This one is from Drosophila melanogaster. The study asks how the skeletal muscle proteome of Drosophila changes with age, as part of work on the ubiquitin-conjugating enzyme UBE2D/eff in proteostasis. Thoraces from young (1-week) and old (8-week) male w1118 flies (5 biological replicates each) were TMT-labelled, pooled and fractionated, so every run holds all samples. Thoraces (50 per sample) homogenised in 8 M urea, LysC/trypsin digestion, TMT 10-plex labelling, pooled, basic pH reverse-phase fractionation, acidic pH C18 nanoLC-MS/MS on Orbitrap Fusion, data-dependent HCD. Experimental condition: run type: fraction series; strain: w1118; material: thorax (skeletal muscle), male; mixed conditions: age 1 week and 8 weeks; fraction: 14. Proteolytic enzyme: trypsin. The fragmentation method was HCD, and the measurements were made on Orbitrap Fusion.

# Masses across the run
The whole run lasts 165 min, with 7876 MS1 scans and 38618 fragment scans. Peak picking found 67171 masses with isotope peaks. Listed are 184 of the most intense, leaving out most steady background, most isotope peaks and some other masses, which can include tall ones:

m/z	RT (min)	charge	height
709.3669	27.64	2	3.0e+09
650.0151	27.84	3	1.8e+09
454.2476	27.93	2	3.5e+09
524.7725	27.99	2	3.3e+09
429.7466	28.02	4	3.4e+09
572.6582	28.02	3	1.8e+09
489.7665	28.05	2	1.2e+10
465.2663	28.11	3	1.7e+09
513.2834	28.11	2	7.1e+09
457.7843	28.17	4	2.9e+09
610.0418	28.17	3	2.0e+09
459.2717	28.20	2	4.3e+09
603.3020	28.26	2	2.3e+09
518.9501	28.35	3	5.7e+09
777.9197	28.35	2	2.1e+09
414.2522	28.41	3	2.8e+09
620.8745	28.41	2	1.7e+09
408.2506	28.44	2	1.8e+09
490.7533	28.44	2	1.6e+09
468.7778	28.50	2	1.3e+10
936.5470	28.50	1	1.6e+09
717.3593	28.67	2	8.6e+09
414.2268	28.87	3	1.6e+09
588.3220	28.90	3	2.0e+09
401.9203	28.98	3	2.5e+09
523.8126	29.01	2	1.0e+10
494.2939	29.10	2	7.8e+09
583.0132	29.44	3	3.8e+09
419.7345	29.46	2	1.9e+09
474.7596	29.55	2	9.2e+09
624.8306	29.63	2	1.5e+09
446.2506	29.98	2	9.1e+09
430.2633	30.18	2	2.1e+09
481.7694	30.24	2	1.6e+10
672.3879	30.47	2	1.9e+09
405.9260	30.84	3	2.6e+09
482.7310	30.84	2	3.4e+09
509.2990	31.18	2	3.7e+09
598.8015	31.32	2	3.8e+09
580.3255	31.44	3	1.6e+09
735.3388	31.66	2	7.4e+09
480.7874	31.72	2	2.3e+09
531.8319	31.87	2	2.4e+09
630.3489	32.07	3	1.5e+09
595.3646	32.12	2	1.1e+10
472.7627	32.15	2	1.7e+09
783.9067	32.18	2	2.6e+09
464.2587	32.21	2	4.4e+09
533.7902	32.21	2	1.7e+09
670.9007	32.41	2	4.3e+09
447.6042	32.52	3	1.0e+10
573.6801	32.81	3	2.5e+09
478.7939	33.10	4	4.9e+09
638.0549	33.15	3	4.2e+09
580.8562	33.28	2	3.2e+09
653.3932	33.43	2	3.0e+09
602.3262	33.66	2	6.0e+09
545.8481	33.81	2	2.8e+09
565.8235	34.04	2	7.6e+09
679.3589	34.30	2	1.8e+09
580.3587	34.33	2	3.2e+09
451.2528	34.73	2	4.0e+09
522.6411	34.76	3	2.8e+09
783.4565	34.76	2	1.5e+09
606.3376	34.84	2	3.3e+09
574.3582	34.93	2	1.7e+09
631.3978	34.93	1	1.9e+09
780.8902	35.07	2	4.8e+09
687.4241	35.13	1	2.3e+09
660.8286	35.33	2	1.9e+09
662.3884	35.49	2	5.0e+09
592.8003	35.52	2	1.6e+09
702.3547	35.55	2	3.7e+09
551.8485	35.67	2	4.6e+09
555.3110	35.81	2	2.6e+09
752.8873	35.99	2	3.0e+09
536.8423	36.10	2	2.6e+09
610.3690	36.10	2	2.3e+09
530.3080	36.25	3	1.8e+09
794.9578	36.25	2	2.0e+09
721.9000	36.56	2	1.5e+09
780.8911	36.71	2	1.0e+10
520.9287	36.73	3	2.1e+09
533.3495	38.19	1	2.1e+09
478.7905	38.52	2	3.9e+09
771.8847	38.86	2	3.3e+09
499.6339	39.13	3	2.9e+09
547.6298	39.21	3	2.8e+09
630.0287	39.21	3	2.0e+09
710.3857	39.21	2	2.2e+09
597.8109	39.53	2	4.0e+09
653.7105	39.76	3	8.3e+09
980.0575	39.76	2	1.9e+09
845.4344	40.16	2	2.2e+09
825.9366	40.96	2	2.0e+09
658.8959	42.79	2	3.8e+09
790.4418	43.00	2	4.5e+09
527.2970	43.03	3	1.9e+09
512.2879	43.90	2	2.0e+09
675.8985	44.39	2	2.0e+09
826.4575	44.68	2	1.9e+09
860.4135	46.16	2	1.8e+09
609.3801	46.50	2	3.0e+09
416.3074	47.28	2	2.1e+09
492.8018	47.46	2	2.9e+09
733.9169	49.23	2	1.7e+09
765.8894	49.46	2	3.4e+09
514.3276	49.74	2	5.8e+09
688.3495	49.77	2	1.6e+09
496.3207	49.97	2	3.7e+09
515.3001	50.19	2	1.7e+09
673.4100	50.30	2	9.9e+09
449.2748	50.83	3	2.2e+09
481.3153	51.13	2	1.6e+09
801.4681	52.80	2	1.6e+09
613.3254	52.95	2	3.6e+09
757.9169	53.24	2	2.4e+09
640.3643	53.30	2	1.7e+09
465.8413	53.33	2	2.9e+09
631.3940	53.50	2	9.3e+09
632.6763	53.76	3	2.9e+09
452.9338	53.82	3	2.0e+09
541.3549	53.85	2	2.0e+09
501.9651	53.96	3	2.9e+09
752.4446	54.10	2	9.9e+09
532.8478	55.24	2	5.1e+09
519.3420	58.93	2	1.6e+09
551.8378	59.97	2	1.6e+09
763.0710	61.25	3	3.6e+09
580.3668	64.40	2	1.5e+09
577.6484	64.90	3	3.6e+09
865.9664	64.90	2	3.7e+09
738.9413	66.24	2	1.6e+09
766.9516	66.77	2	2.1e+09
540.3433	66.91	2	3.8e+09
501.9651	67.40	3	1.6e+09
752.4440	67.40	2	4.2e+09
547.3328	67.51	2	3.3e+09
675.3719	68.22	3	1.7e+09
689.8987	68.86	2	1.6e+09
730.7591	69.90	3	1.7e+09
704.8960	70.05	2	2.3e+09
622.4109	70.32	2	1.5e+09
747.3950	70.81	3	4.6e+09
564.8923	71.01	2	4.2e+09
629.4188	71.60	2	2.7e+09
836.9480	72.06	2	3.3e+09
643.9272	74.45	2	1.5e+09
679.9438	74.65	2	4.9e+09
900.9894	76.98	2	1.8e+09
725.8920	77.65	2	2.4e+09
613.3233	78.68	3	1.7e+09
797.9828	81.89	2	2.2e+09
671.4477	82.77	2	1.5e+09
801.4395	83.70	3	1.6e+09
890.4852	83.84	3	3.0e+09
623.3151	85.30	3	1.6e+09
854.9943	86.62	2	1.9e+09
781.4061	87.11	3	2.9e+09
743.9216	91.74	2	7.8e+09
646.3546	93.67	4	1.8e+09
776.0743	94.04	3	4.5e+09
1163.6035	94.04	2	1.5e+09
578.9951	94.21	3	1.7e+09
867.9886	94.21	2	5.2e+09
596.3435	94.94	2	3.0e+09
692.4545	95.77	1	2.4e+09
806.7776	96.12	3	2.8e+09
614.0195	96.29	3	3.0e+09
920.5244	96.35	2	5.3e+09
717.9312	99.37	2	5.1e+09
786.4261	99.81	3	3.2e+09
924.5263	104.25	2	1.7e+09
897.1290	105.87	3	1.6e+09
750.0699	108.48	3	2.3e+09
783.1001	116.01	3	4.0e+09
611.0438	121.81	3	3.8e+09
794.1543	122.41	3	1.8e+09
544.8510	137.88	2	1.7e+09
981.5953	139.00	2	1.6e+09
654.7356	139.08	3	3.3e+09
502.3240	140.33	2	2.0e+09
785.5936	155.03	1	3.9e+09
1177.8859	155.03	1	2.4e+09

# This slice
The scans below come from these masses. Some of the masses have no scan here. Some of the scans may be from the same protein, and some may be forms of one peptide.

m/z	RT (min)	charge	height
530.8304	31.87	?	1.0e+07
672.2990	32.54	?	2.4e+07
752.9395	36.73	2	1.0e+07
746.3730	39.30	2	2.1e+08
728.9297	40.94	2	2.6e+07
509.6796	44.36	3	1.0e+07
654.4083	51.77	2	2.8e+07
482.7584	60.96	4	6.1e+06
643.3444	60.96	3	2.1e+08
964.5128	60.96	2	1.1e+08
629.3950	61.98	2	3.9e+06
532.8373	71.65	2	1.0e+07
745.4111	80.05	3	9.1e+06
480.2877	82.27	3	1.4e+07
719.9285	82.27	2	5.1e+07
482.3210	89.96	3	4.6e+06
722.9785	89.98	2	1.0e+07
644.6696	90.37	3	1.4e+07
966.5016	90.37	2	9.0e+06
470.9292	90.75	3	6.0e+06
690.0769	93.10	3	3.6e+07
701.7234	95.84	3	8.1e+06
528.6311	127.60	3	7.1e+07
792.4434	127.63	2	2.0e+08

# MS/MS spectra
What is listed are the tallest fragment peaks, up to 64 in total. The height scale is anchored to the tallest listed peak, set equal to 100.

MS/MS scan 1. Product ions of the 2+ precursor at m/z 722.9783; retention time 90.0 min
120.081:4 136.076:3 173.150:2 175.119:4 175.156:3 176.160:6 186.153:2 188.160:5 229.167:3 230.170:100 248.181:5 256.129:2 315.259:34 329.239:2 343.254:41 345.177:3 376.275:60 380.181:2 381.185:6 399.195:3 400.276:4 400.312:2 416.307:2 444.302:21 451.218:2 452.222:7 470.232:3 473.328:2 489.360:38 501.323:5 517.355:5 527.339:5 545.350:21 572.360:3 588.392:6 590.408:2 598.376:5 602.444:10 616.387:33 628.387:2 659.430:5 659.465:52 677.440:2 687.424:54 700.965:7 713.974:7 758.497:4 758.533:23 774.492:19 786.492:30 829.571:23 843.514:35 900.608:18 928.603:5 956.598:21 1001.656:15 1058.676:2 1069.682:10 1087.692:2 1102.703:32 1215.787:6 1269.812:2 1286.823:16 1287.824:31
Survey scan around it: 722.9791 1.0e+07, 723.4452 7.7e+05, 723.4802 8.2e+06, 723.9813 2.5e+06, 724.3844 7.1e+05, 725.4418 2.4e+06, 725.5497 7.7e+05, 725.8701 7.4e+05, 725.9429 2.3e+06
Candidate sequences:
1. (tmt)-ITTAAVGILK(tmt) 0.99
Protein: Uncharacterized protein, isoform B (Dmel\CG10600, B7YZX6)
Peaks accounted for:
  230.170 cleaved tag
  376.275 y1
  687.424 b5
  659.465 y4
  343.254 b1
  489.360 y2
  843.514 b7
  315.259 a1
  616.387 b4
  1102.703 y9
  786.492 b6
  829.571 y6
  758.533 y5
  956.598 b8
  444.302 b2
  545.350 b3
  900.608 y7
  1001.656 y8
  1069.682 b9
  602.444 y3
  713.974 precursor-H2O++
  588.392 a4
  517.355 a3
  527.339 b3-H2O
  598.376 b4-H2O
  928.603 a8
  659.430 a5
  758.497 a6
  345.177 int. TTAA
  416.307 a2

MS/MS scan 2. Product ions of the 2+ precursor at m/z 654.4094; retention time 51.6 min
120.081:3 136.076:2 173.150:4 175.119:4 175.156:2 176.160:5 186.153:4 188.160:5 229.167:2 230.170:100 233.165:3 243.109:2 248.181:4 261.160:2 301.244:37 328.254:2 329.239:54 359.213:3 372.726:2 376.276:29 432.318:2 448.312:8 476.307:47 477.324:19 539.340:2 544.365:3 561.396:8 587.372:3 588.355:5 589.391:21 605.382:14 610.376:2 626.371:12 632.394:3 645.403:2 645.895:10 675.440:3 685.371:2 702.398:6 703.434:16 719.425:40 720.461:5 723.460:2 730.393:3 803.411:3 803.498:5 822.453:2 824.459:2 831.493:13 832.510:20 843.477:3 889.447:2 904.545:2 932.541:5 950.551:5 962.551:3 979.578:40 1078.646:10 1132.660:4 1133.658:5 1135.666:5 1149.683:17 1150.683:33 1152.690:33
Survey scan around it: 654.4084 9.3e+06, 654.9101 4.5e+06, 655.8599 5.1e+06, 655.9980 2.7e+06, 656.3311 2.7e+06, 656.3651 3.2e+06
Candidate sequences:
1. (tmt)-VFINQTK(tmt) 0.99
Protein: GTPase-activating protein skywalker (sky, Q9VIH7)
Peaks accounted for:
  230.170 cleaved tag
  329.239 b1
  476.307 b2
  719.425 y4
  979.578 y6
  301.244 a1
  376.276 y1
  589.391 b3
  832.510 y5
  477.324 y2
  703.434 b4
  605.382 y3
  831.493 b5
  645.895 precursor-NH3++
  448.312 a2
  561.396 a3
  702.398 y4-NH3
  932.541 b6
  803.498 a5
  588.355 y3-NH3
  233.165 int. FI-CO
  962.551 y6-NH3
  587.372 y3-H2O
  120.081 F immonium
  675.440 a4
  243.109 int. NQ
  645.403 precursor-H2O++
  261.160 int. FI
  904.545 a6

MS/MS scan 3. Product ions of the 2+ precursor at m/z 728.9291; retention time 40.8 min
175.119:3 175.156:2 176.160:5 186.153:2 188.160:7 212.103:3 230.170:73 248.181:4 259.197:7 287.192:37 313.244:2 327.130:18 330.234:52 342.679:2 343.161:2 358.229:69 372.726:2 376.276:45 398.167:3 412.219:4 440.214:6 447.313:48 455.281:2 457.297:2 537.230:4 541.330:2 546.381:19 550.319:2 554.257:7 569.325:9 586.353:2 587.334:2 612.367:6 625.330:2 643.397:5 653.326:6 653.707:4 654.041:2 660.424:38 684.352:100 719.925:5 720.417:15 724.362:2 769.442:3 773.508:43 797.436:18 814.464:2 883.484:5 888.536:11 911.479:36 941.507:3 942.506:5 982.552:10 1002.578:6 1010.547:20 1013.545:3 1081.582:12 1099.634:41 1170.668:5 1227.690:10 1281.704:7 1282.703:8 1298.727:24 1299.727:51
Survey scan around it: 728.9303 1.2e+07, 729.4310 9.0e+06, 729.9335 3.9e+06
Candidate sequences:
1. (tmt)-GAPNDINVAK(tmt) 0.99
Protein: EG:BACR7A4.9 protein (EG:BACR7A4.9, Q9NF72)
Peaks accounted for:
  684.352 b5
  230.170 cleaved tag
  358.229 b2
  330.234 a2
  447.313 y2
  376.276 y1
  773.508 y5
  1099.634 y8
  660.424 y4
  287.192 b1
  911.479 b7
  1010.547 b8
  546.381 y3
  797.436 b6
  327.130 int. PND
  720.417 precursor-NH3++
  1081.582 b9
  888.536 y6
  982.552 a8
  569.325 b4
  554.257 int. PNDIN
  259.197 a1
  1002.578 y7
  653.326 int. PNDINV
  440.214 int. PNDI
  1170.668 y9
  883.484 a7
  719.925 precursor-H2O++
  643.397 y4-NH3
  212.103 int. PN
  398.167 int. APND
  769.442 a6
  343.161 int. NDI
  541.330 a4
  550.319 y8++
  455.281 b3

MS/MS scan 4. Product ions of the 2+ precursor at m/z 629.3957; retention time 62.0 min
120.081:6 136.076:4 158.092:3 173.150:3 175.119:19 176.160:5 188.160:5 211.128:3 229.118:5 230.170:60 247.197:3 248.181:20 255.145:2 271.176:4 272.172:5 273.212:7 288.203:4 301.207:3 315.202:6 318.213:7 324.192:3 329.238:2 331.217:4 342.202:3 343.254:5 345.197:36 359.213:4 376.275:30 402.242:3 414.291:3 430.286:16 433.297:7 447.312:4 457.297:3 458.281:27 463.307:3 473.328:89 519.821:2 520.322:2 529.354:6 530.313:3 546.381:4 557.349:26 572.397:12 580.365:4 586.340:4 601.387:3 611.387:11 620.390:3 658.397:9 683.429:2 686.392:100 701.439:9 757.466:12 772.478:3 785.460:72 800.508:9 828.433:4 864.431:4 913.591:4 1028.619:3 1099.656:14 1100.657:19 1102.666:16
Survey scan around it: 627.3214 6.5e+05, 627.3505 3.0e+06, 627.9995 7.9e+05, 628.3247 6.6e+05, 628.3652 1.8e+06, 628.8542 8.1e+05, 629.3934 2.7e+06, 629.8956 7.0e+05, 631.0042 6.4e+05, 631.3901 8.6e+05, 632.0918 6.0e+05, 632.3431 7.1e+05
Candidate sequences:
1. (tmt)-DIVEVPK(tmt) 0.99
Protein: NADH dehydrogenase (ubiquinone) 23 kDa subunit (ND-23, Q9VF27)
Peaks accounted for:
  686.392 b4
  473.328 y2
  785.460 b5
  230.170 cleaved tag
  345.197 b1
  376.275 y1
  458.281 b2
  557.349 b3
  430.286 a2
  572.397 y3
  757.466 a5
  658.397 a4
  800.508 y5
  701.439 y4
  529.354 a3
  229.118 int. VE
  913.591 y6
  457.297 y6++
  620.390 precursor-H2O++
  324.192 int. IVE-H2O
  342.202 int. IVE
  683.429 y4-H2O

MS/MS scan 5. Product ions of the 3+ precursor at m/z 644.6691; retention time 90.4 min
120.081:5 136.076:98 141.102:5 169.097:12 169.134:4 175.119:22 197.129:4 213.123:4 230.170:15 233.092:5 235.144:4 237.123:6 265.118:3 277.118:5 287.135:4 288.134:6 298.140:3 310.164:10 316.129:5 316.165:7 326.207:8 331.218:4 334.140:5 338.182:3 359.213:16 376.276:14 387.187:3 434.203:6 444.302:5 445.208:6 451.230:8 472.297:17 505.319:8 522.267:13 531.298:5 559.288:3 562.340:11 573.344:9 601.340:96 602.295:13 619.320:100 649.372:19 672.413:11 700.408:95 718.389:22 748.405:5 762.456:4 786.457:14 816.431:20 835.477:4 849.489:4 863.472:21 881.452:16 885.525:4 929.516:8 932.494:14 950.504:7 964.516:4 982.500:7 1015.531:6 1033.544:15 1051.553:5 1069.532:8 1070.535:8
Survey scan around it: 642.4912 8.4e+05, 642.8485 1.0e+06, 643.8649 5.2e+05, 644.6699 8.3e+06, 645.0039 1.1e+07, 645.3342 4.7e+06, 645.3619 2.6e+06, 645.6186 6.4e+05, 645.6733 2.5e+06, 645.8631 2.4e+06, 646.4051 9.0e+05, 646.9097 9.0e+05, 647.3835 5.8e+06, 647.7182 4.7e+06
Candidate sequences:
1. (tmt)-EIEVYSTYVPAFER 0.99
Protein: RE03989p (Dmel\CG6830, Q9VGJ8)
Peaks accounted for:
  619.320 y5
  136.076 Y immonium
  601.340 b3
  700.408 b4
  175.119 y1
  718.389 y6
  863.472 b5
  472.297 b2
  359.213 b1
  881.452 y7
  230.170 cleaved tag
  1033.544 b7-H2O
  932.494 b6-H2O
  522.267 y4
  602.295 y5-NH3
  169.097 int. PA
  672.413 a4
  310.164 y5++
  573.344 a3
  1070.535 y9 isotope
  1069.532 y9
  451.230 y3
  950.504 b6
  316.165 int. PAF
  982.500 y8
  237.123 int. TY-CO
  445.208 int. PAFE
  434.203 y3-NH3
  444.302 a2
  141.102 int. PA-CO
  120.081 F immonium
  277.118 int. FE
  1051.553 b7
  331.218 a1
  197.129 int. VP
  835.477 a5
  169.134 int. VP-CO
  287.135 y2-NH3
  265.118 int. TY

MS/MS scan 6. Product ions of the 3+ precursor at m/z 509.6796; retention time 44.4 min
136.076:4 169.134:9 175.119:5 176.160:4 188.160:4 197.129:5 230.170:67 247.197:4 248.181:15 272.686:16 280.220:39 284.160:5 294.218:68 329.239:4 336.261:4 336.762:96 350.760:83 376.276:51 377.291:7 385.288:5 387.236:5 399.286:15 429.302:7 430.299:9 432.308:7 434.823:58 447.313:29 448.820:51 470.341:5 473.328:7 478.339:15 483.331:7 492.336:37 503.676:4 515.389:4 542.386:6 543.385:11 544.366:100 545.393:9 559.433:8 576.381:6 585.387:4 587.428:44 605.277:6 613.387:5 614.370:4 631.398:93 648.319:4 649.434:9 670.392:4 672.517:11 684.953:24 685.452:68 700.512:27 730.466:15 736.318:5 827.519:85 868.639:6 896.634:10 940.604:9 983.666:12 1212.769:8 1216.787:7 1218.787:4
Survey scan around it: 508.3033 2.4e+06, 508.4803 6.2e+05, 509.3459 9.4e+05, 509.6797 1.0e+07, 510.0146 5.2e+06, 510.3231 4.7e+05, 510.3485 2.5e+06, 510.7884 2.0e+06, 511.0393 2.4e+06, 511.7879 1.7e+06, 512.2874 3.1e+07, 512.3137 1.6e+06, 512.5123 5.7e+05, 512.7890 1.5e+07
Candidate sequences:
1. (tmt)-K(tmt)IPVSPAK(tmt) 0.99
Protein: GTPase-activating protein skywalker (sky, Q9VIH7)
Peaks accounted for:
  544.366 y3
  631.398 y4
  827.519 y6
  350.760 b2++
  294.218 b1++
  230.170 cleaved tag
  448.820 b4++
  376.276 y1
  587.428 b1
  492.336 b5++
  447.313 y2
  700.512 b2
  272.686 y3++
  730.466 y5
  399.286 b3++
  983.666 b5
  672.517 a2
  896.634 b4
  940.604 y7
  169.134 int. PV-CO
  559.433 a1
  483.331 b5-H2O++
  429.302 y2-H2O
  868.639 a4
  576.381 b7++
  613.387 y4-H2O
  197.129 int. PV
  284.160 int. PVS
  614.370 y4-NH3
  503.676 precursor-H2O+++

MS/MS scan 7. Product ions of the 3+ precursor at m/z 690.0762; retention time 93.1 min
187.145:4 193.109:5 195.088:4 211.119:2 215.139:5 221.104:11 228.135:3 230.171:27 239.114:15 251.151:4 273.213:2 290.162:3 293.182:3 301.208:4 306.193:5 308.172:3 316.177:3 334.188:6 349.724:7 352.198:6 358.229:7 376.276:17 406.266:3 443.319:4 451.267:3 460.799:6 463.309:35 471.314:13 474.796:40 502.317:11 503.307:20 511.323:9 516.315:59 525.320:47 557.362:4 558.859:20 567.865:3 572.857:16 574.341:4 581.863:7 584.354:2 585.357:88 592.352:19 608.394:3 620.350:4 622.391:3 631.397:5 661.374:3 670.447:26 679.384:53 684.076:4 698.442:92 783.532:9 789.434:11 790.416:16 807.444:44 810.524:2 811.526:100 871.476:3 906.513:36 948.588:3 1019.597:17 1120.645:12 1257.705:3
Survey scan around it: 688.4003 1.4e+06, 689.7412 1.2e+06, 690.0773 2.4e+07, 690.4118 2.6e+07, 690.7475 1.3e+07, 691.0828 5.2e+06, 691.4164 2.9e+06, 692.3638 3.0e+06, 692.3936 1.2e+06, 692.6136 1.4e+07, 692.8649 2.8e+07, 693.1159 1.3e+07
Candidate sequences:
1. (tmt)-AGINILHTLVQSESK(tmt) 0.99
Protein: EG:BACR7A4.9 protein (EG:BACR7A4.9, Q9NF72)
Peaks accounted for:
  811.526 b6
  698.442 b5
  585.357 b4
  516.315 b8-H2O++
  679.384 y4
  525.320 b8++
  807.444 y5
  474.796 b7++
  906.513 y6
  463.309 y2
  230.171 cleaved tag
  670.447 a5
  592.352 y3
  1019.597 y7
  376.276 y1
  790.416 y5-NH3
  572.857 b9-H2O++
  239.114 int. HT
  471.314 b3
  1120.645 y8
  789.434 y5-H2O
  221.104 int. HT-H2O
  783.532 a6
  581.863 b9++
  358.229 b2
  352.198 int. LHT
  334.188 int. LHT-H2O
  631.397 b10++
  215.139 int. TL
  557.362 a4
  684.076 precursor-H2O+++
  620.350 y9-H2O++
  251.151 int. LH
  443.319 a3
  187.145 int. TL-CO
  301.208 b1
  574.341 y3-H2O
  1257.705 y9
  661.374 y4-H2O
  948.588 b7
  622.391 b10-H2O++
  451.267 int. HTLV
  228.135 int. IN
  211.119 int. HT-CO
  273.213 a1

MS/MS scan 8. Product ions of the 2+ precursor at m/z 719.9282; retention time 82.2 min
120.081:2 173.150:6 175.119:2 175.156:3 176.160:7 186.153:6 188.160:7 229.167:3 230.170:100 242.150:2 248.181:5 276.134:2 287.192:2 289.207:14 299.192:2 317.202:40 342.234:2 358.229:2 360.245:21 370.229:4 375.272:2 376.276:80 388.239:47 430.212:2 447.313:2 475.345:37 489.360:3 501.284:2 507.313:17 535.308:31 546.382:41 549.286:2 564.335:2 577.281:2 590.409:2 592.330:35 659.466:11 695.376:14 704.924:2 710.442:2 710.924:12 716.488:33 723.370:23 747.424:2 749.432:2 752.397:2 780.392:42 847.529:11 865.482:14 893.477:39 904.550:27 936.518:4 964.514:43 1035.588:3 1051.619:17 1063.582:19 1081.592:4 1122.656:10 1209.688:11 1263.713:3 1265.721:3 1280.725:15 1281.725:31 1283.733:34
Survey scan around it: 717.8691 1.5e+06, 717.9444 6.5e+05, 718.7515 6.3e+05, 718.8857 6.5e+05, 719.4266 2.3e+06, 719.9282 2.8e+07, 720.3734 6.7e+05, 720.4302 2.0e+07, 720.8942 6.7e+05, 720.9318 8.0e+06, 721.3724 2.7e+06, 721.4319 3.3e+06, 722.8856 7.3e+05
Candidate sequences:
1. (tmt)-SAFGMGLAVK(tmt) 0.99
Protein: SAM50-like protein CG7639 (CG7639, Q9V784)
Peaks accounted for:
  230.170 cleaved tag
  376.276 y1
  388.239 b2
  964.514 b8
  780.392 b6
  546.382 y3
  317.202 b1
  893.477 b7
  475.345 y2
  592.330 b4
  716.488 y5
  535.308 b3
  904.550 y7
  723.370 b5
  360.245 a2
  1063.582 b9
  507.313 a3
  1051.619 y8
  695.376 a5
  865.482 a7
  289.207 a1
  710.924 precursor-H2O++
  847.529 y6
  659.466 y4
  1122.656 y9
  370.229 b2-H2O
  936.518 a8
  1035.588 a9
  242.150 int. GLA
  120.081 F immonium
  752.397 a6
  564.335 a4
  276.134 int. AFG

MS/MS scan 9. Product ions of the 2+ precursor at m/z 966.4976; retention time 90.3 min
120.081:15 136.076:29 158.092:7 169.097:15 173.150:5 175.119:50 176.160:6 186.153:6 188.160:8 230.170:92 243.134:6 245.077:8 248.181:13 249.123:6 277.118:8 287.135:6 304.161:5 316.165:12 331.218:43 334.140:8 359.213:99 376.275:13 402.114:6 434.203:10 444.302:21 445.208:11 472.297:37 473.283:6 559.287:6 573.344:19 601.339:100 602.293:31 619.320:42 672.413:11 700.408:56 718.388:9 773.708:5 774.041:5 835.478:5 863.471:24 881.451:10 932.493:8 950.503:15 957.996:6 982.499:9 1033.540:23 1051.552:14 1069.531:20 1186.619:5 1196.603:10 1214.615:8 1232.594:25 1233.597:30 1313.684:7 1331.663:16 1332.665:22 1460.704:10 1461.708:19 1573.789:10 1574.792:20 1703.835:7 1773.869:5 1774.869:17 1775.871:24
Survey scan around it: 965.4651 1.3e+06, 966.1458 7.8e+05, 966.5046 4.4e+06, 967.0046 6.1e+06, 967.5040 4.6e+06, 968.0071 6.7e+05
The same neutral mass as scan 5, at another charge and at about the same time. Recurring here: scan 5's b6, b7, y1, y5, y6, y7, y8 and y9.
Candidate sequences:
1. (tmt)-EIEVYSTYVPAFER 0.99
Protein: RE03989p (Dmel\CG6830, Q9VGJ8)
Peaks accounted for:
  601.339 b3
  359.213 b1
  230.170 cleaved tag
  700.408 b4
  175.119 y1
  331.218 a1
  619.320 y5
  472.297 b2
  602.293 y5-NH3
  1233.597 y10 isotope
  136.076 Y immonium
  1232.594 y10
  863.471 b5
  1033.540 b7-H2O
  1332.665 y11 isotope
  444.302 a2
  1069.531 y9
  573.344 a3
  1331.663 y11
  169.097 int. PA
  120.081 F immonium
  950.503 b6
  1051.552 b7
  316.165 int. PAF
  445.208 int. PAFE
  672.413 a4
  1196.603 b8-H2O
  1460.704 y12
  434.203 y3-NH3
  881.451 y7
  1573.789 y13
  718.388 y6
  982.499 y8
  932.493 b6-H2O
  1214.615 b8
  277.118 int. FE
  1313.684 b9
  158.092 y1-NH3
  957.996 precursor-NH3++
  243.134 int. IE
  249.123 int. FE-CO
  287.135 y2-NH3
  1186.619 a8
  835.478 a5
  304.161 y2

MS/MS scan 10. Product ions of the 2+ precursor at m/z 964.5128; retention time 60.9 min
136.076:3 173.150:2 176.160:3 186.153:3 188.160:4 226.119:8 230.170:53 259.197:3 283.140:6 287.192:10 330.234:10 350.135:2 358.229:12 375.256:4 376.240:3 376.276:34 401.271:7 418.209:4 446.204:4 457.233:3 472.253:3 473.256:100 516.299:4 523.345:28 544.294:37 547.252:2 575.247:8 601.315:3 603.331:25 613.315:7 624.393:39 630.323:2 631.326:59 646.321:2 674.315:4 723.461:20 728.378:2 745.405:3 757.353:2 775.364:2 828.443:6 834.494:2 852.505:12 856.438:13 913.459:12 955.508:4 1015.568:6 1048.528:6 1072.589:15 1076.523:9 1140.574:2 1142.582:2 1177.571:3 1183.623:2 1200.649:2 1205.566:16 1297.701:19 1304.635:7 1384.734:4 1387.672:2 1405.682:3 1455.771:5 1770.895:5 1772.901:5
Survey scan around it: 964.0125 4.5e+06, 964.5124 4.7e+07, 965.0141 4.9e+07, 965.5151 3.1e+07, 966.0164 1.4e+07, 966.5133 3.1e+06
Candidate sequences:
1. (tmt)-GADASPQGYEVTFK(tmt) 0.99
Protein: SAM50-like protein CG7639 (CG7639, Q9V784)
Peaks accounted for:
  473.256 b3
  631.326 b5
  230.170 cleaved tag
  624.393 y3
  544.294 b4
  376.276 y1
  523.345 y2
  603.331 a5
  723.461 y4
  1297.701 y9
  1205.566 b10
  1072.589 y7
  856.438 b7
  913.459 b8
  852.505 y5
  358.229 b2
  287.192 b1
  330.234 a2
  1076.523 b9
  575.247 int. PQGYE
  226.119 int. PQ
  613.315 b5-H2O
  1304.635 b11
  828.443 a7
  1048.528 a9
  1015.568 y6
  283.140 int. PQG
  1455.771 y11
  674.315 int. PQGYEV
  446.204 int. PQGY
  516.299 a4
  955.508 precursor-H2O++
  1384.734 y10
  1177.571 a10
  259.197 a1
  136.076 Y immonium
  1405.682 b12
  834.494 y5-H2O
  1200.649 y8
  1183.623 y8-NH3
  728.378 b6
  350.135 int. GYE
  1387.672 b12-H2O

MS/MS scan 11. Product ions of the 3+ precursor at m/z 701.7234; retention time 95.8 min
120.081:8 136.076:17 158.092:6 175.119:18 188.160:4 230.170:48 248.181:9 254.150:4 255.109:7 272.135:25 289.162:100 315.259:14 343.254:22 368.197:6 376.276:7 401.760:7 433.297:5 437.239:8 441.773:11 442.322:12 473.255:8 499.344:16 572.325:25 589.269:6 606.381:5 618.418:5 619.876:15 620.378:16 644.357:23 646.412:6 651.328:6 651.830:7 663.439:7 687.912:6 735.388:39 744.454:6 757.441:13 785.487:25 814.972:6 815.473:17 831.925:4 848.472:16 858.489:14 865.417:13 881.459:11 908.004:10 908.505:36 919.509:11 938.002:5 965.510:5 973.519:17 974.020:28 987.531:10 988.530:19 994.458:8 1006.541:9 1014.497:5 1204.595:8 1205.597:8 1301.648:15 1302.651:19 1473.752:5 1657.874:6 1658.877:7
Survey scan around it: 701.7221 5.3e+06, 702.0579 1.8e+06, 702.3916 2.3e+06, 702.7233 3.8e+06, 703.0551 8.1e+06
Candidate sequences:
1. (tmt)-IVGFRPPLEYLNADNR 0.99
Protein: FI17836p1 (Dmel\CG17111, Q9VCR4)
Peaks accounted for:
  289.162 y2
  230.170 cleaved tag
  272.135 y2-NH3
  785.487 b5-NH3
  343.254 b1
  1302.651 y11 isotope
  175.119 y1
  136.076 Y immonium
  499.344 b3
  620.378 b9++ isotope
  1301.648 y11
  619.876 b9++
  315.259 a1
  865.417 y7
  442.322 b2
  441.773 b6-NH3++
  908.004 b14++
  120.081 F immonium
  994.458 y8
  437.239 int. PPLE
  1205.597 y10 isotope
  1204.595 y10
  401.760 b5++
  651.830 y11++ isotope
  814.972 b12++
  646.412 b4
  651.328 y11++
  589.269 y5
  158.092 y1-NH3
  618.418 a4

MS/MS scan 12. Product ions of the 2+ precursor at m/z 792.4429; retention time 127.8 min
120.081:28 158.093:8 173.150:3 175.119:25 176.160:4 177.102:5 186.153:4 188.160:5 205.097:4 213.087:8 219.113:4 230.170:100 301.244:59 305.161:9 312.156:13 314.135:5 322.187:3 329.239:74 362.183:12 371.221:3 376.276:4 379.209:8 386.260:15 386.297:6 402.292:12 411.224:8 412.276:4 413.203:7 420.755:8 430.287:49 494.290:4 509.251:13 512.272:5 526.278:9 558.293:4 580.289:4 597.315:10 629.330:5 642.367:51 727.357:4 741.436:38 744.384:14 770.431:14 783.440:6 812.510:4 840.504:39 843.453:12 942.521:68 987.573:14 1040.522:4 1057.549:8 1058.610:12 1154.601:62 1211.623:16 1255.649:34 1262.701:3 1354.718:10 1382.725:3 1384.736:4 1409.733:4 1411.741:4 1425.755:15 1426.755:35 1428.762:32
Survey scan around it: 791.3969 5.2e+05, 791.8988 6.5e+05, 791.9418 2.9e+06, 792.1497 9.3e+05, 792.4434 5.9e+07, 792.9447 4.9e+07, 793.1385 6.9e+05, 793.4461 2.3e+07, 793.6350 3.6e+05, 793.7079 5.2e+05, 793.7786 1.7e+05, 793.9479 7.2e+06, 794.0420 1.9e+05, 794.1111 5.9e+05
Candidate sequences:
1. (tmt)-VTPDVVFAFGFR 0.99
Protein: 40S ribosomal protein S24 (RpS24, Q9W229)
Peaks accounted for:
  230.170 cleaved tag
  329.239 b1
  942.521 y8
  1154.601 y10
  301.244 a1
  642.367 b4
  430.287 b2
  840.504 b6
  741.436 b5
  1255.649 y11
  120.081 F immonium
  175.119 y1
  987.573 b7
  744.384 y6
  312.156 int. PDV
  509.251 y4-NH3
  1058.610 b8
  362.183 y3-NH3
  843.453 y7
  402.292 a2
  597.315 y5
  305.161 y2-NH3
  526.278 y4
  158.093 y1-NH3
  1057.549 y9
  411.224 int. PDVV
  213.087 int. PD
  379.209 y3
  413.203 int. TPDV
  783.440 precursor-H2O++
  314.135 int. TPD
  177.102 int. FG-CO
  629.330 int. PDVVFA
  205.097 int. FG
  1040.522 y9-NH3
  727.357 y6-NH3
  580.289 y5-NH3
  412.276 b2-H2O
  219.113 int. FA
  558.293 int. PDVVF
  812.510 a6
  322.187 y2
  1262.701 b10

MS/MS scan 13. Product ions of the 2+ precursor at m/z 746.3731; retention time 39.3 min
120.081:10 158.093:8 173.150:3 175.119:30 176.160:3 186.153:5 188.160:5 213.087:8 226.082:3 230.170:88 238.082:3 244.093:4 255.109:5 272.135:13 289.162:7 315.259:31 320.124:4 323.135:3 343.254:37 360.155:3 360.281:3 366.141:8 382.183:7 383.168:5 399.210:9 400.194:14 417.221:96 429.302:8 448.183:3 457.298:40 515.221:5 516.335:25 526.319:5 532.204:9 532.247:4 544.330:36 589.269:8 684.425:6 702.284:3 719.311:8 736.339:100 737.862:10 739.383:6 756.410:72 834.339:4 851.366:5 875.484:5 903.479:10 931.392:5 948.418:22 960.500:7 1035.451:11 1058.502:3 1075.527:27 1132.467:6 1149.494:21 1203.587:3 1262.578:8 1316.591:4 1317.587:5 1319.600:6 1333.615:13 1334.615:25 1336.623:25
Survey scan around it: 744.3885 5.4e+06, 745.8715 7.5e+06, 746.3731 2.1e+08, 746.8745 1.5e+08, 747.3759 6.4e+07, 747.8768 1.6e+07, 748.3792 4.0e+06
Candidate sequences:
1. (tmt)-LNSPDFGDQNR 0.99
Protein: Uncharacterized protein, isoform B (Dmel\CG4829, Q7KUX2)
Peaks accounted for:
  736.339 y6
  417.221 y3
  230.170 cleaved tag
  756.410 b5
  457.298 b2
  343.254 b1
  544.330 b3
  315.259 a1
  175.119 y1
  1075.527 b8
  516.335 a3
  948.418 y8
  1149.494 y10
  400.194 y3-NH3
  272.135 y2-NH3
  1035.451 y9
  737.862 precursor-NH3++
  120.081 F immonium
  903.479 b6
  399.210 y3-H2O
  532.204 int. PDFGD
  429.302 a2
  213.087 int. PD
  589.269 y5
  719.311 y6-NH3
  158.093 y1-NH3
  960.500 b7
  289.162 y2
  1132.467 y10-NH3
  739.383 b5-NH3
  851.366 y7
  526.319 b3-H2O
  875.484 a6
  931.392 y8-NH3
  515.221 y4-NH3
  834.339 y7-NH3
  320.124 int. DFG
  532.247 y4
  244.093 int. DQ
  448.183 int. FGDQ
  1203.587 b9
  360.155 y6-NH3++
  1058.502 b8-NH3

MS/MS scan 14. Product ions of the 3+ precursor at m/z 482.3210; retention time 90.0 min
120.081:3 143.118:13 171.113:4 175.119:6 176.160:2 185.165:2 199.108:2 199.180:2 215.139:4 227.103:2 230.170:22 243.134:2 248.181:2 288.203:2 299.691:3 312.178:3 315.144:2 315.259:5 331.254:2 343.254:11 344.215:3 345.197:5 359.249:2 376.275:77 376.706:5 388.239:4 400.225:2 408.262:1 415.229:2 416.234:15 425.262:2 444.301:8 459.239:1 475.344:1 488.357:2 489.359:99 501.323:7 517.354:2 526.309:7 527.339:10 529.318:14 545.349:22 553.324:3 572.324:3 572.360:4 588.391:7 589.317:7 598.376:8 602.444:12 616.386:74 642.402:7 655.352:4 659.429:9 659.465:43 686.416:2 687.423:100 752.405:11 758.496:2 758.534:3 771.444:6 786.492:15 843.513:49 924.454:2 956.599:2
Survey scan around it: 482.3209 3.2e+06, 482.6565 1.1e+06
Same neutral mass as scan 1, in a different charge state and at about the same time. The peaks in common include that scan's b6, b7, b8, y1, y2, y3, y4 and y5.
Candidate sequences:
1. (tmt)-ITTAAVGILK(tmt) 0.99
Protein: Uncharacterized protein, isoform B (Dmel\CG10600, B7YZX6)
Peaks accounted for:
  687.423 b5
  489.359 y2
  376.275 y1
  616.386 b4
  843.513 b7
  659.465 y4
  230.170 cleaved tag
  545.349 b3
  786.492 b6
  143.118 int. AV-CO
  602.444 y3
  343.254 b1
  527.339 b3-H2O
  659.429 a5
  598.376 b4-H2O
  444.301 b2
  588.391 a4
  315.259 a1
  171.113 int. AV
  758.534 y5
  758.496 a6
  956.599 b8
  517.354 a3
  359.249 y1-NH3

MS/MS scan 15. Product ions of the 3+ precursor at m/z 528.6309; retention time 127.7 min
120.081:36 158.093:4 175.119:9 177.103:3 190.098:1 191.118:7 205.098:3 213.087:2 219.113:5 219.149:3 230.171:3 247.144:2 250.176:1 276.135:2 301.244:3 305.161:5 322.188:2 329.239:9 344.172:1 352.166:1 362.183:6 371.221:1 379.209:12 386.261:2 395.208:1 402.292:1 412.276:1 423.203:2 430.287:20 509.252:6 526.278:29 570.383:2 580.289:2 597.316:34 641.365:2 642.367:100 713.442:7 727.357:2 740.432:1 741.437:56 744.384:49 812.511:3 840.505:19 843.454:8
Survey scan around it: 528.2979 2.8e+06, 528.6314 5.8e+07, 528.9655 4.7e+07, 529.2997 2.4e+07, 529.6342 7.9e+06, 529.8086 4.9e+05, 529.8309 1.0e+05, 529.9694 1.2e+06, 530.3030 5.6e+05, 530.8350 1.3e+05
Same neutral mass as scan 12, in a different charge state and at about the same time. Shared peaks include that scan's b6, y1, y2, y3, y4, y5, y6 and y7.
Candidate sequences:
1. (tmt)-VTPDVVFAFGFR 0.99
Protein: 40S ribosomal protein S24 (RpS24, Q9W229)
Peaks accounted for:
  642.367 b4
  741.437 b5
  744.384 y6
  120.081 F immonium
  597.316 y5
  526.278 y4
  430.287 b2
  840.505 b6
  379.209 y3
  329.239 b1
  175.119 y1
  843.454 y7
  191.118 int. FA-CO
  713.442 a5
  362.183 y3-NH3
  509.252 y4-NH3
  219.113 int. FA
  305.161 y2-NH3
  158.093 y1-NH3
  219.149 int. VF-CO
  230.171 cleaved tag
  177.103 int. FG-CO
  205.098 int. FG
  812.511 a6
  301.244 a1
  213.087 int. PD
  276.135 int. AFG
  247.144 int. VF
  580.289 y5-NH3
  322.188 y2
  727.357 y6-NH3
  423.203 int. FAFG
  412.276 b2-H2O
  352.166 int. FGF
  402.292 a2

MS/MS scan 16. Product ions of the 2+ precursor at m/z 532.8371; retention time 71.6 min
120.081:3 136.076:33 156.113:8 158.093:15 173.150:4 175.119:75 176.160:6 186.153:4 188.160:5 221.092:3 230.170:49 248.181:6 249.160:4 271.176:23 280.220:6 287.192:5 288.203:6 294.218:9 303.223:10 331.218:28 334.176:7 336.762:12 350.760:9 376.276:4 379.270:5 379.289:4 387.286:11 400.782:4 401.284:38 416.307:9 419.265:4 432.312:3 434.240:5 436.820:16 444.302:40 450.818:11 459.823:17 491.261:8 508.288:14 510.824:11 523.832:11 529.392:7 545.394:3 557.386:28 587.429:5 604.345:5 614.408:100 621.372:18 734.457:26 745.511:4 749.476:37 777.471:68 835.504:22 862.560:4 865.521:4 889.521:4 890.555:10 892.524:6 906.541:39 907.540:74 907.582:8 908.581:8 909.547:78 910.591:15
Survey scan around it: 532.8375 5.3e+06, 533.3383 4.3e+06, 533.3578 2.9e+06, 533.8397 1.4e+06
Candidate sequences:
1. (tmt)-TLIGYLR 0.99
Protein: U6 snRNA-associated Sm-like protein LSm1 (CG4279, Q4V6R8)
Peaks accounted for:
  614.408 b4
  175.119 y1
  777.471 b5
  230.170 cleaved tag
  444.302 b2
  749.476 a5
  136.076 Y immonium
  331.218 b1
  557.386 b3
  734.457 y6
  271.176 y2-NH3
  621.372 y5
  158.093 y1-NH3
  508.288 y4
  523.832 precursor-H2O++
  303.223 a1
  890.555 b6
  416.307 a2
  491.261 y4-NH3
  334.176 int. IGY
  529.392 a3
  288.203 y2
  434.240 y3-NH3
  604.345 y5-NH3
  862.560 a6
  221.092 int. GY

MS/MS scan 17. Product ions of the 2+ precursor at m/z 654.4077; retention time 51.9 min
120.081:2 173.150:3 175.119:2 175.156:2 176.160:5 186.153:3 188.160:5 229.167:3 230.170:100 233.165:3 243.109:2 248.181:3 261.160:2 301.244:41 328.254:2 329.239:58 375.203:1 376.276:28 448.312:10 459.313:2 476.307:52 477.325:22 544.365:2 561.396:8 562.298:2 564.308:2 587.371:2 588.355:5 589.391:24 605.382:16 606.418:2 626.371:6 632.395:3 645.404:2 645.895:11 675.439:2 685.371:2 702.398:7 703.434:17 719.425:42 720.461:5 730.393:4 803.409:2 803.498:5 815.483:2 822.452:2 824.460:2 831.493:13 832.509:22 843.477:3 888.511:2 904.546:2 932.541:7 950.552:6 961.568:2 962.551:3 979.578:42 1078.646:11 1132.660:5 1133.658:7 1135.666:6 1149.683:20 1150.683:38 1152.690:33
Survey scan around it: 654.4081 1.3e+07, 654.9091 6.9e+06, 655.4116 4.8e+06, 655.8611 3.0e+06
The same precursor as scan 2 and at about the same time. The peaks in common include scan 2's b5, b6, y1, y2, y3, y4, y5 and y6.
Candidate sequences:
1. (tmt)-VFINQTK(tmt) 0.99
Protein: GTPase-activating protein skywalker (sky, Q9VIH7)
Peaks accounted for:
  230.170 cleaved tag
  329.239 b1
  476.307 b2
  979.578 y6
  719.425 y4
  301.244 a1
  376.276 y1
  589.391 b3
  832.509 y5
  477.325 y2
  703.434 b4
  605.382 y3
  831.493 b5
  645.895 precursor-NH3++
  448.312 a2
  561.396 a3
  702.398 y4-NH3
  932.541 b6
  803.498 a5
  588.355 y3-NH3
  233.165 int. FI-CO
  962.551 y6-NH3
  675.439 a4
  243.109 int. NQ
  120.081 F immonium
  645.404 precursor-H2O++
  904.546 a6
  587.371 y3-H2O
  261.160 int. FI
  459.313 y2-H2O
  815.483 y5-NH3
  961.568 y6-H2O
  375.203 int. FIN

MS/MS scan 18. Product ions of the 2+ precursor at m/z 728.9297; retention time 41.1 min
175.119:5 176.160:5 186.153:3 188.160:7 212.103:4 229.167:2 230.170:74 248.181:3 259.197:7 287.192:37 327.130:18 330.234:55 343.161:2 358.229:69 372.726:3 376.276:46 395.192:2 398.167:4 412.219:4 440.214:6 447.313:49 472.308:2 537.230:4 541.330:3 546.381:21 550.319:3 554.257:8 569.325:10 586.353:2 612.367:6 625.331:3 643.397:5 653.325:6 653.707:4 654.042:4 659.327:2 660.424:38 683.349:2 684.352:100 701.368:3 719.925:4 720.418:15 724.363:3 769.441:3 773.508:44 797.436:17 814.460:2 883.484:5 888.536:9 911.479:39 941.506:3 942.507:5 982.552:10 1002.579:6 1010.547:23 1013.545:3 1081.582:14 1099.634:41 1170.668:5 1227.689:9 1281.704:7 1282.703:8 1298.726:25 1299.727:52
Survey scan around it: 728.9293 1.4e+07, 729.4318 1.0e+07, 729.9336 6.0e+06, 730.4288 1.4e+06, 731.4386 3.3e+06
Same precursor as scan 3 and at about the same time. Recurring here: scan 3's y3, y4, y5, y6, y7, y8, y8++ and y9.
Candidate sequences:
1. (tmt)-GAPNDINVAK(tmt) 0.99
Protein: EG:BACR7A4.9 protein (EG:BACR7A4.9, Q9NF72)
Peaks accounted for:
  684.352 b5
  230.170 cleaved tag
  358.229 b2
  330.234 a2
  447.313 y2
  376.276 y1
  773.508 y5
  1099.634 y8
  911.479 b7
  660.424 y4
  287.192 b1
  1010.547 b8
  546.381 y3
  327.130 int. PND
  797.436 b6
  720.418 precursor-NH3++
  1081.582 b9
  569.325 b4
  982.552 a8
  888.536 y6
  554.257 int. PNDIN
  259.197 a1
  1002.579 y7
  653.325 int. PNDINV
  440.214 int. PNDI
  1170.668 y9
  883.484 a7
  643.397 y4-NH3
  212.103 int. PN
  719.925 precursor-H2O++
  398.167 int. APND
  541.330 a4
  550.319 y8++
  769.441 a6
  343.161 int. NDI

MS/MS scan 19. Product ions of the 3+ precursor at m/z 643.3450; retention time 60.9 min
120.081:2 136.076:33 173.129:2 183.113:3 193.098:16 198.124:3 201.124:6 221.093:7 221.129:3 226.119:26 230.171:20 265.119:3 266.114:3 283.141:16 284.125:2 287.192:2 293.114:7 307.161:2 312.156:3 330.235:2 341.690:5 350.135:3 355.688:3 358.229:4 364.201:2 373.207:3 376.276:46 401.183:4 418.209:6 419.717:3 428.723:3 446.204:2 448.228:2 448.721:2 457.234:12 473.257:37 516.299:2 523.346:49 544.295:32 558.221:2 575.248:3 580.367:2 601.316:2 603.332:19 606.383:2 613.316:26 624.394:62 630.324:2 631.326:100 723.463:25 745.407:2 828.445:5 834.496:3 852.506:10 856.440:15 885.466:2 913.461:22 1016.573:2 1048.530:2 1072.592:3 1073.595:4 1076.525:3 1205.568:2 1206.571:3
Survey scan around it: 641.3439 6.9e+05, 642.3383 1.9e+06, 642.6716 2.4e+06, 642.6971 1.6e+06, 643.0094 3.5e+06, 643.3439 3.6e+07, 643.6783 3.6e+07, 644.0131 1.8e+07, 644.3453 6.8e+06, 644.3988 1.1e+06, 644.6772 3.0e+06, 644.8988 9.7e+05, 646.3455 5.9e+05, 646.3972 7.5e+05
The same neutral mass as scan 10, at another charge and at about the same time. The peaks in common include that scan's b9, b10, y1, y2, y3, y4, y5 and y7.
Candidate sequences:
1. (tmt)-GADASPQGYEVTFK(tmt) 0.99
Protein: SAM50-like protein CG7639 (CG7639, Q9V784)
Peaks accounted for:
  631.326 b5
  624.394 y3
  523.346 y2
  376.276 y1
  473.257 b3
  136.076 Y immonium
  544.295 b4
  226.119 int. PQ
  613.316 b5-H2O
  723.463 y4
  913.461 b8
  230.171 cleaved tag
  603.332 a5
  283.141 int. PQG
  193.098 int. GY-CO
  856.440 b7
  852.506 y5
  221.093 int. GY
  293.114 int. YE
  201.124 int. VT
  828.445 a7
  358.229 b2
  1073.595 y7 isotope
  834.496 y5-H2O
  265.119 int. YE-CO
  350.135 int. GYE
  575.248 int. PQGYE
  198.124 int. PQ-CO
  1072.592 y7
  183.113 int. VT-H2O
  1206.571 b10 isotope
  1076.525 b9
  1205.568 b10
  120.081 F immonium
  606.383 y3-H2O
  516.299 a4
  446.204 int. PQGY
  287.192 b1
  1048.530 a9
  330.235 a2
  885.466 a8
  173.129 int. VT-CO

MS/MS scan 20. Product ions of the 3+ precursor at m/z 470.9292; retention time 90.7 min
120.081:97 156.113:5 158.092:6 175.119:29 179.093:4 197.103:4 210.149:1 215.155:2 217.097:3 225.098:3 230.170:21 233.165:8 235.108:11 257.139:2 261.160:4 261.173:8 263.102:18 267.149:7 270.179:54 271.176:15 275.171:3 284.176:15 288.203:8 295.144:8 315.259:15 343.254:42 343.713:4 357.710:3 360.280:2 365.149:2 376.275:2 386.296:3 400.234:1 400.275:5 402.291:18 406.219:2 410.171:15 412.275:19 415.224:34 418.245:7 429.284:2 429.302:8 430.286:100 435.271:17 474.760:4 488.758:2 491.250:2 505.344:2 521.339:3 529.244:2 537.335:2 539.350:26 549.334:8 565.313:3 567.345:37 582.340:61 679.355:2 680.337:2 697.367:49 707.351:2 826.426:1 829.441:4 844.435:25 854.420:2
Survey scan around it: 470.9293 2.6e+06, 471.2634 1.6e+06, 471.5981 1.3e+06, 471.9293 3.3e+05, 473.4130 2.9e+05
Candidate sequences:
1. (tmt)-LSHFDFFIR 0.99
Protein: RE03989p (Dmel\CG6830, Q9VGJ8)
Peaks accounted for:
  430.286 b2
  120.081 F immonium
  582.340 y4
  697.367 y5
  343.254 b1
  567.345 b3
  415.224 b5++
  175.119 y1
  539.350 a3
  844.435 y6
  230.170 cleaved tag
  412.275 b2-H2O
  263.102 int. FD
  402.291 a2
  435.271 y3
  410.171 int. FDF
  315.259 a1
  271.176 y2-NH3
  284.176 b3++
  235.108 int. FD-CO
  233.165 int. FI-CO
  288.203 y2
  549.334 b3-H2O
  295.144 int. FF
  418.245 y3-NH3
  267.149 int. FF-CO
  158.092 y1-NH3
  197.103 int. SH-CO
  829.441 b5
  261.160 int. FI
  225.098 int. SH
  275.171 b3-H2O++
  565.313 y4-NH3
  357.710 b4++
  680.337 y5-NH3
  488.758 b6++
  491.250 y7++
  679.355 y5-H2O
  406.219 b5-H2O++
  826.426 y6-H2O

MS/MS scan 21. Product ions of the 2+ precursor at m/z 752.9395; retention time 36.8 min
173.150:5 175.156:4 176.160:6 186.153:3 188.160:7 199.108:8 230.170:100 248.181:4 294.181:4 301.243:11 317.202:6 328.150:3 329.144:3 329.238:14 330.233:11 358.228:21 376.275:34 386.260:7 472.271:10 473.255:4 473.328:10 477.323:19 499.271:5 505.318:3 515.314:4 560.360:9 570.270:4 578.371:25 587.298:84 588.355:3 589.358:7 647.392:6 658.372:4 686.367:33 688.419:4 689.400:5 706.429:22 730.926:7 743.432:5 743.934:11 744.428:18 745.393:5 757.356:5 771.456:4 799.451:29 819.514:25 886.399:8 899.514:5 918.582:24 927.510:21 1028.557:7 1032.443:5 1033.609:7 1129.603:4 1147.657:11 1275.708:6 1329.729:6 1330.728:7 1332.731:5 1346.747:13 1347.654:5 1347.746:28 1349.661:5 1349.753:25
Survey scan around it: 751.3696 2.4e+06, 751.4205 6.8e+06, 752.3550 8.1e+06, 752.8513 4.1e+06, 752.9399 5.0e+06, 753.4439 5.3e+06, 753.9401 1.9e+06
Candidate sequences:
1. (tmt)-QNDVLQTTK(tmt) 0.99
Protein: Transcriptional coactivator yorkie (yki, Q45VV3)
Peaks accounted for:
  230.170 cleaved tag
  587.298 b3
  376.275 y1
  686.367 b4
  799.451 b5
  578.371 y3
  819.514 y5
  918.582 y6
  706.429 y4
  927.510 b6
  358.228 b1
  477.323 y2
  744.428 precursor-NH3++
  330.233 a1
  1147.657 y8
  743.934 precursor-H2O++
  472.271 b2
  560.360 y3-H2O
  1028.557 b7
  1033.609 y7
  689.400 y4-NH3
  899.514 a6
  688.419 y4-H2O
  658.372 a4
  570.270 b3-NH3
  1129.603 b8
  771.456 a5
  329.144 int. NDV

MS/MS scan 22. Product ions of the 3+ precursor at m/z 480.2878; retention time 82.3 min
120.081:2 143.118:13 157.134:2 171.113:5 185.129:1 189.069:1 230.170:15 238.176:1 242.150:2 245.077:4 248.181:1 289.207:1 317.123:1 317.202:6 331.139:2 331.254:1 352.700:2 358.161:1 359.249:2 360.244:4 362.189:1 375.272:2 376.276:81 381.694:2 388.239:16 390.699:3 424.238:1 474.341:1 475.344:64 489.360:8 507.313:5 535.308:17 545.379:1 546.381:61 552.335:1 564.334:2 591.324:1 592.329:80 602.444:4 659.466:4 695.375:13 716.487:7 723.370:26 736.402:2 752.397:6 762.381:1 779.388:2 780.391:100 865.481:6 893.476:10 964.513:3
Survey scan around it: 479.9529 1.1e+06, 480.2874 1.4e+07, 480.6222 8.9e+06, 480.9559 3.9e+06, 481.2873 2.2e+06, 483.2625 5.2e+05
The same neutral mass as scan 8, at another charge and at about the same time. The peaks in common include that scan's b6, b7, b8, y1, y2, y3, y4 and y5.
Candidate sequences:
1. (tmt)-SAFGMGLAVK(tmt) 0.99
Protein: SAM50-like protein CG7639 (CG7639, Q9V784)
Peaks accounted for:
  780.391 b6
  376.276 y1
  592.329 b4
  475.344 y2
  546.381 y3
  723.370 b5
  535.308 b3
  388.239 b2
  230.170 cleaved tag
  695.375 a5
  143.118 int. GL-CO
  893.476 b7
  716.487 y5
  317.202 b1
  752.397 a6
  865.481 a7
  171.113 int. GL
  507.313 a3
  360.244 a2
  659.466 y4
  964.513 b8
  564.334 a4
  120.081 F immonium
  242.150 int. GLA
  359.249 y1-NH3
  157.134 int. LA-CO
  189.069 int. GM
  289.207 a1
  185.129 int. LA
  762.381 b6-H2O
  238.176 y2++

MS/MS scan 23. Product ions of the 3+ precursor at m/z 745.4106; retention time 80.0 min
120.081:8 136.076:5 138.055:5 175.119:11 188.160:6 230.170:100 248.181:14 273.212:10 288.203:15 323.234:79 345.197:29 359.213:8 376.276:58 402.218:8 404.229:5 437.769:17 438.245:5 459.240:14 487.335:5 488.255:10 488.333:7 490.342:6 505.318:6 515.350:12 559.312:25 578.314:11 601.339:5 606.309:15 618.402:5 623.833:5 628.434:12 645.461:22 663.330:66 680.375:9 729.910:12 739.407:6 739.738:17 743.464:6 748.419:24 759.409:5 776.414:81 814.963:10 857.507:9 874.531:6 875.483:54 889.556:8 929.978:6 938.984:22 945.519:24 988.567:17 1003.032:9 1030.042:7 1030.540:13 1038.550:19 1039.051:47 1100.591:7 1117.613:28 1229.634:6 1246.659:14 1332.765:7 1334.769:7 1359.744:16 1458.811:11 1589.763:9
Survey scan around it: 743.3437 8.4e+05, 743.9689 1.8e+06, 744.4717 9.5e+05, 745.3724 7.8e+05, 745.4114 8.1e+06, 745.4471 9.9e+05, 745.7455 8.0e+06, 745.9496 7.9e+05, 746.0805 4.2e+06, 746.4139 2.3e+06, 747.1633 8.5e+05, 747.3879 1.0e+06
Candidate sequences:
1. (tmt)-DGGFGIVLENENDLRK(tmt) 0.99
Protein: Insulin receptor substrate 1 (chico, Q9XTN2)
Peaks accounted for:
  230.170 cleaved tag
  776.414 b6
  323.234 y3++
  663.330 b5
  376.276 y1
  875.483 b7
  345.197 b1
  1117.613 b9
  559.312 y7++
  748.419 a6
  945.519 y15++
  645.461 y3
  739.738 precursor-NH3+++
  437.769 y5++
  988.567 b8
  1359.744 y9
  606.309 b4
  459.240 b3
  1246.659 y8
  729.910 y10++
  628.434 y3-NH3
  515.350 y2-NH3
  578.314 a4
  1458.811 y10
  814.963 y12++
  857.507 y5-NH3
  1589.763 b13
  680.375 y9++
  120.081 F immonium
  402.218 b2
  1100.591 y7-NH3
  739.407 precursor-H2O+++
  1229.634 y8-NH3
  874.531 y5
  929.978 b15++
  743.464 y4-NH3
  623.833 y8++
Likely also present: (tmt)-EEIGTLLEK(tmt) (2+, m/z 745.44): b2 488.255, y2 505.318, b3 601.339, y3 618.402, b5 759.409, y6 889.556

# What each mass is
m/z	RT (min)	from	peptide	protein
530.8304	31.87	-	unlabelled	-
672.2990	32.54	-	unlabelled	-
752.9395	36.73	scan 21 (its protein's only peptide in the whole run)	(tmt)-QNDVLQTTK(tmt)	yki (rests on one peptide)
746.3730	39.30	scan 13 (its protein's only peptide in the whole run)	(tmt)-LNSPDFGDQNR	Uncharacterized protein, isoform B (Q7KUX2) (rests on one peptide)
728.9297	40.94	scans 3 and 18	(tmt)-GAPNDINVAK(tmt)	EG:BACR7A4.9
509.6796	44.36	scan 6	(tmt)-K(tmt)IPVSPAK(tmt)	sky
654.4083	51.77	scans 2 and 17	(tmt)-VFINQTK(tmt)	sky
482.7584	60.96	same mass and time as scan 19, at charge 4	(tmt)-GADASPQGYEVTFK(tmt)	CG7639
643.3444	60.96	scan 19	(tmt)-GADASPQGYEVTFK(tmt)	CG7639
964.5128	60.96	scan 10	(tmt)-GADASPQGYEVTFK(tmt)	CG7639
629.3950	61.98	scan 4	(tmt)-DIVEVPK(tmt)	ND-23
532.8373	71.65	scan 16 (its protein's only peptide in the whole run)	(tmt)-TLIGYLR	U6 snRNA-associated Sm-like protein LSm1 (Q4V6R8) (rests on one peptide)
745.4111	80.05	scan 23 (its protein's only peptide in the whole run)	(tmt)-DGGFGIVLENENDLRK(tmt)	chico (rests on one peptide)
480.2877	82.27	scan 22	(tmt)-SAFGMGLAVK(tmt)	CG7639
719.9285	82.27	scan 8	(tmt)-SAFGMGLAVK(tmt)	CG7639
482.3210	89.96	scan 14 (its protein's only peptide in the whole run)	(tmt)-ITTAAVGILK(tmt)	Uncharacterized protein, isoform B (B7YZX6) (rests on one peptide)
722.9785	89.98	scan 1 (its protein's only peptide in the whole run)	(tmt)-ITTAAVGILK(tmt)	Uncharacterized protein, isoform B (B7YZX6) (rests on one peptide)
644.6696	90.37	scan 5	(tmt)-EIEVYSTYVPAFER	RE03989p (Q9VGJ8)
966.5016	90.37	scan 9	(tmt)-EIEVYSTYVPAFER	RE03989p (Q9VGJ8)
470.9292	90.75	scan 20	(tmt)-LSHFDFFIR	RE03989p (Q9VGJ8)
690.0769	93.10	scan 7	(tmt)-AGINILHTLVQSESK(tmt)	EG:BACR7A4.9
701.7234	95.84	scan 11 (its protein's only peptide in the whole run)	(tmt)-IVGFRPPLEYLNADNR	FI17836p1 (Q9VCR4) (rests on one peptide)
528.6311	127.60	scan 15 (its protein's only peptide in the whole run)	(tmt)-VTPDVVFAFGFR	RpS24 (rests on one peptide)
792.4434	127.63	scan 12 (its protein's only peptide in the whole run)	(tmt)-VTPDVVFAFGFR	RpS24 (rests on one peptide)

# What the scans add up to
- Scans 2, 6 and 17: 2 peptides of GTPase-activating protein skywalker (sky, Q9VIH7). These scans cover residues 204-210 and 319-326 of its 587 residues.
- Scans 3, 7 and 18: 2 peptides of EG:BACR7A4.9 protein (EG:BACR7A4.9, Q9NF72). These scans cover residues 270-279 and 328-342 of its 504 residues.
- Scans 5, 9 and 20: 2 peptides of RE03989p (Dmel\CG6830, Q9VGJ8). These scans cover residues 349-357 and 565-578 of its 891 residues.
- Scans 8, 10, 19 and 22: 2 peptides of SAM50-like protein CG7639 (CG7639, Q9V784). These scans cover residues 86-99 and 398-407 of its 443 residues.